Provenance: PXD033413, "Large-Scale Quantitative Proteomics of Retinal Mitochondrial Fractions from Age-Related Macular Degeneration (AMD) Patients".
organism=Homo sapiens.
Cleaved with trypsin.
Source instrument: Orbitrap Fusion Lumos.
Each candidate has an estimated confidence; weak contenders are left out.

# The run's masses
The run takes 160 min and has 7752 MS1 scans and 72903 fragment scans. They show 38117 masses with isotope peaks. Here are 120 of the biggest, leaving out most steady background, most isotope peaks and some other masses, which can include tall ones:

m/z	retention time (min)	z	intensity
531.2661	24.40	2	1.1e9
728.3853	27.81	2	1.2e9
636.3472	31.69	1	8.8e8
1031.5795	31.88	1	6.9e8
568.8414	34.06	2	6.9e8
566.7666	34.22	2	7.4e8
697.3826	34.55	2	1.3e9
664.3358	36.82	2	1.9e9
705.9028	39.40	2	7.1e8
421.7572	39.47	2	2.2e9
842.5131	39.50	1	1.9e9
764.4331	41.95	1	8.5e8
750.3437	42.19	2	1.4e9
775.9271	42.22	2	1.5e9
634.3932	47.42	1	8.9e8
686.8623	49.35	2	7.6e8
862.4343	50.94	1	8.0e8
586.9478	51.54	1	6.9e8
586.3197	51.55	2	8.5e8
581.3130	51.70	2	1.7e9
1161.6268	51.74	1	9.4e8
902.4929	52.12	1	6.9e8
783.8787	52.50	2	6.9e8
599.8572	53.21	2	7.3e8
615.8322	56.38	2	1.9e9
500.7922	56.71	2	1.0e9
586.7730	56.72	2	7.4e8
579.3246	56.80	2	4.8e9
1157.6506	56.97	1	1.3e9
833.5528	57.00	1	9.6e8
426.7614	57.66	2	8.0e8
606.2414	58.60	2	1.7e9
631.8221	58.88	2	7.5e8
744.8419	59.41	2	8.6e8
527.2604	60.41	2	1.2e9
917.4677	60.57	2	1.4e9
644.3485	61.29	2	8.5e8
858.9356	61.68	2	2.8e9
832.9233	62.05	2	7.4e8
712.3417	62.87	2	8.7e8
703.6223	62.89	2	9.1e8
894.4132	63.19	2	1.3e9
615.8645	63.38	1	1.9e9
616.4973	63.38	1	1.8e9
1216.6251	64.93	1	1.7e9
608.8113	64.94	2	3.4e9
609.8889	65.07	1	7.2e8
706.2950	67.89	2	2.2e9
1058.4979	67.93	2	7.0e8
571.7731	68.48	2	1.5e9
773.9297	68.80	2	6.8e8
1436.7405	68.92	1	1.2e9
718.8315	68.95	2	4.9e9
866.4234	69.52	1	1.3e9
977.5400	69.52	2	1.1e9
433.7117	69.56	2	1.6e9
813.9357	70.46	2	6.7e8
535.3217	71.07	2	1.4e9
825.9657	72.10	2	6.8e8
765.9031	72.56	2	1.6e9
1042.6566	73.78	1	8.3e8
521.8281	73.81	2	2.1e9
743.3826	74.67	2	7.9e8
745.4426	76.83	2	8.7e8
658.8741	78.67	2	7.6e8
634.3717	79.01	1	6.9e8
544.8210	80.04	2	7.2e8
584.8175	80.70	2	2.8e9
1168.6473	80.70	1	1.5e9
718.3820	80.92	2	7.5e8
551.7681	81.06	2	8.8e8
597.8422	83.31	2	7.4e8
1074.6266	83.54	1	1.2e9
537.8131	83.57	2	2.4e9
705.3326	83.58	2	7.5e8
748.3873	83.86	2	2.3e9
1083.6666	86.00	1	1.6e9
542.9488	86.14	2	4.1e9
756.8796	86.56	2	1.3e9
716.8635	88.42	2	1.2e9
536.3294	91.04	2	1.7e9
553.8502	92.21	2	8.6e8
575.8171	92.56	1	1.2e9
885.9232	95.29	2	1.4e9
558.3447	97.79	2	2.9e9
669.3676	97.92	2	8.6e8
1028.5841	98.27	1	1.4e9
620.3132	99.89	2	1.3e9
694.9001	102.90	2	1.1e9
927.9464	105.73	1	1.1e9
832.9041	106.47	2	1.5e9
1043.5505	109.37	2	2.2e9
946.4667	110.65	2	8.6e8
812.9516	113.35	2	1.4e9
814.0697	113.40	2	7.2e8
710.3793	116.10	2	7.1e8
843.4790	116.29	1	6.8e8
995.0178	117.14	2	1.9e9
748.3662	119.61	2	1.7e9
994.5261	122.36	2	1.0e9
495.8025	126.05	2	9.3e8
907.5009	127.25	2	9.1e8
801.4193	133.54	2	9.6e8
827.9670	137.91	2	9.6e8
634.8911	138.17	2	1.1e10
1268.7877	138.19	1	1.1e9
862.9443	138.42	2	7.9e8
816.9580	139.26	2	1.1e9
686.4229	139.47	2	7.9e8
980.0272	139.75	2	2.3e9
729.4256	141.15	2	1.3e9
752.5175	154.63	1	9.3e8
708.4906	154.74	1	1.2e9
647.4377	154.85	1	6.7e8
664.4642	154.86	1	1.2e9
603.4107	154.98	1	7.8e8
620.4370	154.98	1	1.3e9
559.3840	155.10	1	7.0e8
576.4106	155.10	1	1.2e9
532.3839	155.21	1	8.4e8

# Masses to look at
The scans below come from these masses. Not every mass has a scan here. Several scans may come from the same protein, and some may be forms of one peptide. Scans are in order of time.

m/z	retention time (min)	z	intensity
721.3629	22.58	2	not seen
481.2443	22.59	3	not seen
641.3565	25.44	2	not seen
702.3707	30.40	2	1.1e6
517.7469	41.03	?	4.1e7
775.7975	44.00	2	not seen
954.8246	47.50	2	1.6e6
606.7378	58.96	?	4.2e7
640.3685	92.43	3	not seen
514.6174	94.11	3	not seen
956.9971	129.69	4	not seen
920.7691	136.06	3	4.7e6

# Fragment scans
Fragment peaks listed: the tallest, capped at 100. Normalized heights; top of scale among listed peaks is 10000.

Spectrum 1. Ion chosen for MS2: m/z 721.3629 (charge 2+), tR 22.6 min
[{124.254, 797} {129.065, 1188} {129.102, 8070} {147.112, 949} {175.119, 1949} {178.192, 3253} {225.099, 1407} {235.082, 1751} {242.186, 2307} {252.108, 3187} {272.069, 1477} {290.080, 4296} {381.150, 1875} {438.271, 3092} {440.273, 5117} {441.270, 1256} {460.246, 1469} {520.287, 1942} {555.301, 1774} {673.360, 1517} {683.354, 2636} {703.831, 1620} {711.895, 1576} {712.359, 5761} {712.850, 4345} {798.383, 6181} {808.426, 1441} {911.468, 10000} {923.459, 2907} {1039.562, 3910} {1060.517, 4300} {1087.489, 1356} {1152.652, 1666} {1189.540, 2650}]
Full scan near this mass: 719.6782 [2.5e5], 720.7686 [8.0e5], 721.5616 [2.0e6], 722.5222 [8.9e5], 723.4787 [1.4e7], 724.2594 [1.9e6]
Peak annotations: y7 at 911.468, y6 at 798.383, precursor-H2O 2+ at 712.359, y3 at 440.273, precursor-NH3 2+ at 712.850, b2 at 290.080, y8 at 1039.562, y5 at 683.354, int(LK) at 242.186, y1 at 175.119, y8 2+ at 520.287, int(QDH) at 381.150, y4 at 555.301, y9 at 1152.652, b2-H2O at 272.069
ID: EC[+57.0215]LKLDQDHKR (confident)

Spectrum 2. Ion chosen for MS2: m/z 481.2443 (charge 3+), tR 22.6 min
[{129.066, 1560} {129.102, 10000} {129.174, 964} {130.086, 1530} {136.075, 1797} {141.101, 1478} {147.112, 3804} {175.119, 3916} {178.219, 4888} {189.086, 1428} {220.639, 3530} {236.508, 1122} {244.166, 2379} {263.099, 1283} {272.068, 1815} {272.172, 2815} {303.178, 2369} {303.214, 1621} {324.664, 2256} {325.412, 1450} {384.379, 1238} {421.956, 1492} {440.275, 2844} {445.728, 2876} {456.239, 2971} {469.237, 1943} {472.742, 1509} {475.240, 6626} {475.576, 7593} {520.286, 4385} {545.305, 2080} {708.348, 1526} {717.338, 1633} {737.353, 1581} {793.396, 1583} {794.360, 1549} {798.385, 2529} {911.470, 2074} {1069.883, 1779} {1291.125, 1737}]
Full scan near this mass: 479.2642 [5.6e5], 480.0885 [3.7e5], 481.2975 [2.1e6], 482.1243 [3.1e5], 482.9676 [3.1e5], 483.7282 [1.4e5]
Same neutral mass as scan 1, at another charge and at about the same time. Recurring here: scan 1's y1, y3, y6, y7 and y8 2+.
Peak annotations: precursor-H2O 3+ M+1 at 475.576, precursor-H2O 3+ at 475.240, y8 2+ at 520.286, y1 at 175.119, y3 2+ at 220.639, y7 2+ at 456.239, y3 at 440.275, y6 at 798.385, y7 at 911.470, b2-H2O at 272.068, y2 at 303.214
ID: EC[+57.0215]LKLDQDHKR (confident)

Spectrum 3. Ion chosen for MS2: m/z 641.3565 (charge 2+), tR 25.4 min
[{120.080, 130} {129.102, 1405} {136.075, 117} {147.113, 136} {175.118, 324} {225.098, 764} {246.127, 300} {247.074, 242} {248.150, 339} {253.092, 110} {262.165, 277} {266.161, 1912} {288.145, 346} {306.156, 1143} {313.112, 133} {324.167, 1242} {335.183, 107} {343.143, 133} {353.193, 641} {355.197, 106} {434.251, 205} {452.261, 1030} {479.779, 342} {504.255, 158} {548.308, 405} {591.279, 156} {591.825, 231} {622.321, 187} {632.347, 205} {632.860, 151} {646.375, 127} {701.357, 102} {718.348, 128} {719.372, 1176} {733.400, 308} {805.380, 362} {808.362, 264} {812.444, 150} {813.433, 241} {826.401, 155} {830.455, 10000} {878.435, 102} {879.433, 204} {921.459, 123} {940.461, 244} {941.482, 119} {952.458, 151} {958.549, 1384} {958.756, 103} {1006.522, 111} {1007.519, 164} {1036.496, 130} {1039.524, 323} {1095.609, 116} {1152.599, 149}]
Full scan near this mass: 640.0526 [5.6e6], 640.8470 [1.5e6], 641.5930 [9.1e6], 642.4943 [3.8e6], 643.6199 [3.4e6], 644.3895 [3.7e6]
Peak annotations: y8 at 830.455, int(HK) at 266.161, y9 at 958.549, b3 at 324.167, b3-H2O at 306.156, b4 at 452.261, int(SH) at 225.098, int(SHK) at 353.193, y10 2+ at 548.308, y9 2+ at 479.779, y1 at 175.118, y7 at 733.400, y8-NH3 at 813.433, y11 2+ at 591.825, precursor-H2O 2+ at 632.347, b4-H2O at 434.251, y8-H2O at 812.444, y6 at 646.375, y10 at 1095.609, int(SHK-H2O) at 335.183, int(PSGL) at 355.197
ID: VSHKPSGLVMAR (confident)

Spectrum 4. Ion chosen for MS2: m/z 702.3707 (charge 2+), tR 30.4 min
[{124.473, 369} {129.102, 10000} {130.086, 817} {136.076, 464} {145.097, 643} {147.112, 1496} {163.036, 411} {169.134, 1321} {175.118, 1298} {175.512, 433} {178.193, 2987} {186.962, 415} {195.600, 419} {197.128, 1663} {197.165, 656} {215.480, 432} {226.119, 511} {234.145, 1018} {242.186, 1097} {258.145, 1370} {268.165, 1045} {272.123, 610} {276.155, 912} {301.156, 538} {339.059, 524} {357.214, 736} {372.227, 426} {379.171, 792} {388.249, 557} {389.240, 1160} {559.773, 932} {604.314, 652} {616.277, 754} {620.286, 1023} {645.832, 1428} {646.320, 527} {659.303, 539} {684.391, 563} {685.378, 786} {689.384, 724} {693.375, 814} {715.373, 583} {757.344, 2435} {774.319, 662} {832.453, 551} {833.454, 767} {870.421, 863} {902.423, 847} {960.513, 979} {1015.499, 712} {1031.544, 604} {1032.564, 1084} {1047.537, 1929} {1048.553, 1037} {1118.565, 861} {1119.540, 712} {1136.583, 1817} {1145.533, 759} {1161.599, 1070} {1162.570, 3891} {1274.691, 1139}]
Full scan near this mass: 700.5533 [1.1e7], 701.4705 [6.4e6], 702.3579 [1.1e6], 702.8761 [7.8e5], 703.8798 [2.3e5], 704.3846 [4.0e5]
Peak annotations: y1-H2O at 129.102, y11 at 1162.570, y10 at 1047.537, y1 at 147.112, y12 2+ at 645.832, y2-H2O at 258.145, y3 at 389.240, b2 at 242.186, y9 at 960.513, y2 at 276.155, y1-NH3 at 130.086, precursor-H2O 2+ at 693.375, y11-NH3 at 1145.533, b3 at 357.214, y6 at 689.384, b10 at 1015.499, int(GDV) at 272.123, b7 at 715.373
ID: LKDSGDVSNVIEK (confident)

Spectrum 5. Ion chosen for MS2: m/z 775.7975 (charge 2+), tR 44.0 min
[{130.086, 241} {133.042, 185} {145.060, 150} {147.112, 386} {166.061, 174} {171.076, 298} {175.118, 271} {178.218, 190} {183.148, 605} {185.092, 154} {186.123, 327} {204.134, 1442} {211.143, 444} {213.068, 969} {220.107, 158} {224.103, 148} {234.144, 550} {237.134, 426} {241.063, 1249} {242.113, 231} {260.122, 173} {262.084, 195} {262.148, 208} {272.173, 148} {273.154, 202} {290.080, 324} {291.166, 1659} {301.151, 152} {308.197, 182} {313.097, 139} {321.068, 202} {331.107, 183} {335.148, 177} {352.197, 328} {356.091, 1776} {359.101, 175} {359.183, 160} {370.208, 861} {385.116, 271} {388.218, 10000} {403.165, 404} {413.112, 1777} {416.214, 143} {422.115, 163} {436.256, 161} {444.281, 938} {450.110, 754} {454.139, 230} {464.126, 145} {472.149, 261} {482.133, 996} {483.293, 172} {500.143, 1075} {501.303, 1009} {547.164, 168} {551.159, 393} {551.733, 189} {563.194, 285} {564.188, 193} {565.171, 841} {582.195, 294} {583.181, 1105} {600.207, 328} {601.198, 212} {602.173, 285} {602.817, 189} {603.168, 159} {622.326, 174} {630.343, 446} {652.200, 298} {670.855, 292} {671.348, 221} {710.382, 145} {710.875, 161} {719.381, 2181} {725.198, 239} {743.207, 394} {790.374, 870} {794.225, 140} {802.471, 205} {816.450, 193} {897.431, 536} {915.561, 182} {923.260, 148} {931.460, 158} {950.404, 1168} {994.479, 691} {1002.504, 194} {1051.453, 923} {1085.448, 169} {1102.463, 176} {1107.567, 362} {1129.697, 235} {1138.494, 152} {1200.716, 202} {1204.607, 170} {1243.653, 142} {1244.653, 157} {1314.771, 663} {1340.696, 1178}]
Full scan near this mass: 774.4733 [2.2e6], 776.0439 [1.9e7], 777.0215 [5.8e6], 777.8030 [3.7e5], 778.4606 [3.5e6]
Peak annotations: y4 at 388.218, b4 at 413.112, b3 at 356.091, y3 at 291.166, y2 at 204.134, b2 at 241.063, y8 at 950.404, b6-H2O at 583.181, b5 at 500.143, y5 at 501.303, b5-H2O at 482.133, a2 at 213.068, y9 at 1051.453, y7 at 790.374, y4-H2O at 370.208, int(C[+57.0215]C[+57.0215]E) at 450.110, int(LP-CO) at 183.148, y6 at 630.343, int(LP) at 211.143, int(C[+57.0215]EL) at 403.165, b7-H2O at 743.207, int(TC[+57.0215]C[+57.0215]E) at 551.159, y1 at 147.112, y2-H2O at 186.123, int(C[+57.0215]E) at 290.080, int(C[+57.0215]C[+57.0215]EL) at 563.194, a4 at 385.116, a5 at 472.149, y1-NH3 at 130.086, int(PSG) at 242.113, y3-H2O at 273.154, int(C[+57.0215]C[+57.0215]) at 321.068, int(TC[+57.0215]) at 262.084, C(cam) immonium at 133.042, y5-H2O at 483.293, int(TC[+57.0215]C[+57.0215]) at 422.115, int(PS) at 185.092, y10 at 1138.494, int(GS) at 145.060, int(PSG-H2O) at 224.103
ID: C[+39.9949]PDGSTC[+57.0215]C[+57.0215]ELPSGK (leaning)

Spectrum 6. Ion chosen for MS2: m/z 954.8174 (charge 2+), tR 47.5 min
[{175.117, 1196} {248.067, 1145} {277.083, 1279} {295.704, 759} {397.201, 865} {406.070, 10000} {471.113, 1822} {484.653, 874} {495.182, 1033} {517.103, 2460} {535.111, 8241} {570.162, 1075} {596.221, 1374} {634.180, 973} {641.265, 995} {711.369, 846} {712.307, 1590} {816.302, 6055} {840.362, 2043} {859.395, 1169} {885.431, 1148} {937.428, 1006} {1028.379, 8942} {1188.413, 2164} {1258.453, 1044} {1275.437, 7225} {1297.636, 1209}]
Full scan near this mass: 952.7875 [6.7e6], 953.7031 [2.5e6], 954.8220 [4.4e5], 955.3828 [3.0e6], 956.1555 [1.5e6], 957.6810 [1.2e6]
Peak annotations: b3 at 406.070, y8 at 1028.379, b4 at 535.111, y10 at 1275.437, y6 at 816.302, b4-H2O at 517.103, y9 at 1188.413, b4-CH4SO at 471.113, y4 at 596.221, int(M[+15.9949]E) at 277.083, y1 at 175.117, int(SC[+57.0215]) at 248.067, y3 at 495.182, b5 at 634.180
ID: C[+39.9949]DM[+15.9949]EVSC[+57.0215]PDGYTC[+57.0215]C[+57.0215]R (leaning)

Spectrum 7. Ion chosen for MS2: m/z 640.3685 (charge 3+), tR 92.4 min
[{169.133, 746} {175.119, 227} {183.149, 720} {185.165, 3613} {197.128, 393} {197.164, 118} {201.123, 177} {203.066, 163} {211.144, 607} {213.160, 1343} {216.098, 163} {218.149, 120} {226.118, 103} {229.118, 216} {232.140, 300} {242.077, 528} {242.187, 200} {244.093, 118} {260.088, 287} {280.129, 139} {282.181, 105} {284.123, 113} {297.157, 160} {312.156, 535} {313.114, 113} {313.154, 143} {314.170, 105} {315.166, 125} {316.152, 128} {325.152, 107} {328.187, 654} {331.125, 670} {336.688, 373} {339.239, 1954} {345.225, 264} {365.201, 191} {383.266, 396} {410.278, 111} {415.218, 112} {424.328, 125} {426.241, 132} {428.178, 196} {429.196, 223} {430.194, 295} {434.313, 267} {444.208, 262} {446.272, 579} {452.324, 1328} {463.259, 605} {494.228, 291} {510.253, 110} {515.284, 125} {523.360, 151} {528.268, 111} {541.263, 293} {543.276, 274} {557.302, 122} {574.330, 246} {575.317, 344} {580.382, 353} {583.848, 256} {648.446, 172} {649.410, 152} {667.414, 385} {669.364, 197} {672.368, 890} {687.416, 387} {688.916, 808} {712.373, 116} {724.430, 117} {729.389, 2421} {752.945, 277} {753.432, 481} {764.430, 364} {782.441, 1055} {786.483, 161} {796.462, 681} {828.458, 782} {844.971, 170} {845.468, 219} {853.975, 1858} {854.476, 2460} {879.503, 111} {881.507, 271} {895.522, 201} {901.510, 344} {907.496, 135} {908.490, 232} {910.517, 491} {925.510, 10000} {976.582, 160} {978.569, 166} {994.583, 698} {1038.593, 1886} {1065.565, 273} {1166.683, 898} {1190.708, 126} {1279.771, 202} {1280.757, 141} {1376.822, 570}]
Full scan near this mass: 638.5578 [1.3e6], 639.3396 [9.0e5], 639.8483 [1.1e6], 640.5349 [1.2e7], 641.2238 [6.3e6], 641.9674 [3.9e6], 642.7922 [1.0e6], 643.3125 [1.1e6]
Peak annotations: y9 at 925.510, a2 at 185.165, y17 2+ M+1 at 854.476, y7 at 729.389, int(PIK) at 339.239, y10 at 1038.593, y17 2+ at 853.975, b2 at 213.160, int(PIKI) at 452.324, y11 at 1166.683, y6 at 672.368, y13 2+ at 688.916, y8 at 828.458, int(PV-CO) at 169.133, int(PI-CO) at 183.149, b10 at 994.583, y16 2+ at 796.462, int(DSGA) at 331.125, b3 at 328.187, int(PI) at 211.144, y9 2+ at 463.259, y4 at 446.272, y13 at 1376.822, int(DSG-H2O) at 242.077, y18 2+ at 910.517, int(PV) at 197.128, y6 2+ at 336.688, y5 at 575.317, y18-H2O 2+ at 901.510, y2 at 232.140, int(DSG) at 260.088, y15 2+ at 752.945, b6 at 543.276, b9 at 881.507, y3 at 345.225, y11 2+ at 583.848, y9-NH3 at 908.490, y1 at 175.119, y17-NH3 2+ at 845.468, int(LD) at 229.118, y12 at 1279.771, int(IK) at 242.187, y7 2+ at 365.201, int(LD-CO) at 201.123, int(PIKIPV) at 648.446, y17-H2O 2+ at 844.971, int(DS) at 203.066, int(SGA) at 216.098, b10-H2O at 976.582, y9-H2O at 907.496, int(LDS) at 316.152, b12 at 1190.708, a6 at 515.284, y5-H2O at 557.302, y14 2+ at 724.430, int(GPE) at 284.123, b4 at 415.218, int(APIK) at 410.278, int(API) at 282.181, int(GAP) at 226.118
ID: VLDSGAPIKIPVGPETLGR (confident)

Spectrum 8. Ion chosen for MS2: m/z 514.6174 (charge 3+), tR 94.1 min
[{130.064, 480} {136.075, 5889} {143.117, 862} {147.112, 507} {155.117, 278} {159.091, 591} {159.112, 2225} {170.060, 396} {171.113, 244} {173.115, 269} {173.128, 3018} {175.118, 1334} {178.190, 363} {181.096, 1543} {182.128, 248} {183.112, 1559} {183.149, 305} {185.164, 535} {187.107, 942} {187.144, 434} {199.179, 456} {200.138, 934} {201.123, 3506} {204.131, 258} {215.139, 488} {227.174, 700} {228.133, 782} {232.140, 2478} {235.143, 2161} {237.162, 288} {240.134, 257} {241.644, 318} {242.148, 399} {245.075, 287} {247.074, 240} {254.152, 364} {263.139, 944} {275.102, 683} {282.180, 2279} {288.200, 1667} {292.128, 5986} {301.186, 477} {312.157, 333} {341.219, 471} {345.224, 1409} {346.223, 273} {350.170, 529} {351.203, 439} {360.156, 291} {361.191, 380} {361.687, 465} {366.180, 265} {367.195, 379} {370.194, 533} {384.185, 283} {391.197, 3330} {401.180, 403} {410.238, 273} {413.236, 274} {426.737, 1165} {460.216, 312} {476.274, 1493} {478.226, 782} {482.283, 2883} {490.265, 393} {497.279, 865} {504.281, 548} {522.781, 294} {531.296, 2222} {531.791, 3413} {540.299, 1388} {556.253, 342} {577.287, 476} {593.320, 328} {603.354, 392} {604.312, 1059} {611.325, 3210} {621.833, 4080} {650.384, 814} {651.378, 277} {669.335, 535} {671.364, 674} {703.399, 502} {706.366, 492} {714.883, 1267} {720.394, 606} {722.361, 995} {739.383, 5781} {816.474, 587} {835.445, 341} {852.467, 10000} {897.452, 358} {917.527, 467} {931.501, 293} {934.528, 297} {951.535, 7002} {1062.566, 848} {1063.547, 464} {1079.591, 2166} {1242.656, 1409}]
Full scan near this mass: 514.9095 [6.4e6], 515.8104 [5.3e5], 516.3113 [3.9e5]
Peak annotations: y7 at 852.467, y8 at 951.535, int(YQ) at 292.128, Y immonium at 136.075, y6 at 739.383, y10 2+ at 621.833, b2 at 201.123, y9-NH3 2+ at 531.791, int(VYQ) at 391.197, y5 at 611.325, a2 at 173.128, y4 at 482.283, y2 at 232.140, b3-H2O at 282.180, int(SV-CO) at 159.112, y9-H2O 2+ at 531.296, y9 at 1079.591, int(VY-CO) at 235.143, b2-H2O at 183.112, y8 2+ at 476.274, y3 at 345.224, y10 at 1242.656, y9 2+ at 540.299, y1 at 175.118, y12 2+ at 714.883, y7 2+ at 426.737, y6-NH3 at 722.361, int(VY) at 263.139, int(SV) at 187.107, int(QV-CO) at 200.138, int(LG-CO) at 143.117, y9-NH3 at 1062.566, int(SVYQ) at 478.226, int(QV) at 228.133, y11 2+ at 671.364, int(YQVL) at 504.281, y6 2+ at 370.194, int(SVY) at 350.170, y12-NH3 2+ at 706.366, int(QVL) at 341.219, y6-NH3 2+ at 361.687, int(LQ) at 242.148, int(VYQV) at 490.265, y6-H2O 2+ at 361.191, y7-NH3 at 835.445, y5-H2O at 593.320, y4 2+ at 241.644, y3 2+ at 173.115, int(LG) at 171.113
ID: ISVYQVLQEHLGR (confident)

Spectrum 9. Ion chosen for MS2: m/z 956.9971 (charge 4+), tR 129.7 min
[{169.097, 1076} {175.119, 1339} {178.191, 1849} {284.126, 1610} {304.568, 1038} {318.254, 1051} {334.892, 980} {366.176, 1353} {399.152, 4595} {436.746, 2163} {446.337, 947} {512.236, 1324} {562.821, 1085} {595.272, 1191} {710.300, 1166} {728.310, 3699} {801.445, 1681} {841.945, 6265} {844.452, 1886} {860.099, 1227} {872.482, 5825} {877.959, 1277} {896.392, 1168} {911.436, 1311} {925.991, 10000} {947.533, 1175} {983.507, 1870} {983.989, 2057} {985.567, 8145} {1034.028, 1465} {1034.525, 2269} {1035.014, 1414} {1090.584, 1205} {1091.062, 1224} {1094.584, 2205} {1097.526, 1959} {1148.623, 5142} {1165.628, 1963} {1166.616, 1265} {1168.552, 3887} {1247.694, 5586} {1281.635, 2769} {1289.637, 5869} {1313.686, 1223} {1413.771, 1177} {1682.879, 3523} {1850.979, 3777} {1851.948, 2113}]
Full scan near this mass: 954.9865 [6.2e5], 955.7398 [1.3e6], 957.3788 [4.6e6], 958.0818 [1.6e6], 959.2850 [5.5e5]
Peak annotations: y18 2+ at 925.991, b10 at 985.567, y16 2+ at 841.945, y25 2+ at 1289.637, b9 at 872.482, b12 at 1247.694, b11 at 1148.623, int(PADD) at 399.152, y18 at 1850.979, y16 at 1682.879, y20 2+ M+1 at 1034.525, y10 at 1094.584, b9 2+ at 436.746, y11 at 1165.628, y8 at 844.452, y19 2+ at 983.507, b8 at 801.445, int(PAD) at 284.126, y20 2+ at 1034.028, y1 at 175.119, int(PADDL) at 512.236, y25 3+ at 860.099, y21 2+ at 1090.584, b2-NH3 at 169.097
ID: KGSITSVQAIYVPADDLTDPAPATTFAHLD[-18.0106]ATTVLSR (doubtful); KGSITSVQAIYVPADDLTDPAPATTFAHLDAT[-18.0106]TVLSR (doubtful); KGSITSVQAIYVPADDLTDPAPATTFAHLDATT[-18.0106]VLSR (doubtful); KGSITSVQAIYVPADDLTDPAPATTFAHLDATTVLS[-18.0106]R (doubtful)

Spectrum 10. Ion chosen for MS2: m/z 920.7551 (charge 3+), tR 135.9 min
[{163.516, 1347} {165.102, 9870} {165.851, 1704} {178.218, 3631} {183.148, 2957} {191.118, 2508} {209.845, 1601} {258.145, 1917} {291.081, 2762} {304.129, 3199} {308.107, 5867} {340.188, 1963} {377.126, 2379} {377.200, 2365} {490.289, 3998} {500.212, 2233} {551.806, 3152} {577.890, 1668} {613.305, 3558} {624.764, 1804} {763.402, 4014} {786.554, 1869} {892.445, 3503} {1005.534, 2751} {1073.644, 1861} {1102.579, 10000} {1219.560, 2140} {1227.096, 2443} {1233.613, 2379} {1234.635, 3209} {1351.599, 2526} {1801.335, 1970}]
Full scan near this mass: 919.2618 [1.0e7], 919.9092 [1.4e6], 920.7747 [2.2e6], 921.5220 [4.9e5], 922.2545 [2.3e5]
Peak annotations: no ion series assigned
ID: unassigned
Some peaks fit a peptide that may have been co-isolated: FC[+57.0215]SINSGLHSYMEMPLEC[+57.0215]ILTEK, 3+, precursor 920.42. Ions: b2 at 308.107, y3 at 377.200, y4 at 490.289, y6 at 763.402, y7 at 892.445, y8 at 1005.534, y9 at 1102.579

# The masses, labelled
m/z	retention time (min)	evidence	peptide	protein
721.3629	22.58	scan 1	EC[+57.0215]LKLDQDHKR	DNAJC3
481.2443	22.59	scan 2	EC[+57.0215]LKLDQDHKR	DNAJC3
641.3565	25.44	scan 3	VSHKPSGLVMAR	MAP2K1
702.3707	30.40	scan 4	LKDSGDVSNVIEK	RHOBTB3
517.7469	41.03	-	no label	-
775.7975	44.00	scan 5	C[+39.9949]PDGSTC[+57.0215]C[+57.0215]ELPSGK (uncertain)	GRN, if the peptide is right
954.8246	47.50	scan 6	C[+39.9949]DM[+15.9949]EVSC[+57.0215]PDGYTC[+57.0215]C[+57.0215]R (uncertain)	GRN, if the peptide is right
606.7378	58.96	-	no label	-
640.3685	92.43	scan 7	VLDSGAPIKIPVGPETLGR	ATP5F1B
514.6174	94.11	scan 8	ISVYQVLQEHLGR	BMP7
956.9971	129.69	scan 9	KGSITSVQAIYVPADDLTDPAPATTFAHLD[-18.0106]ATTVLSR (only a guess)	ATP5F1B, if the peptide is right
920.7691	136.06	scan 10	no label	-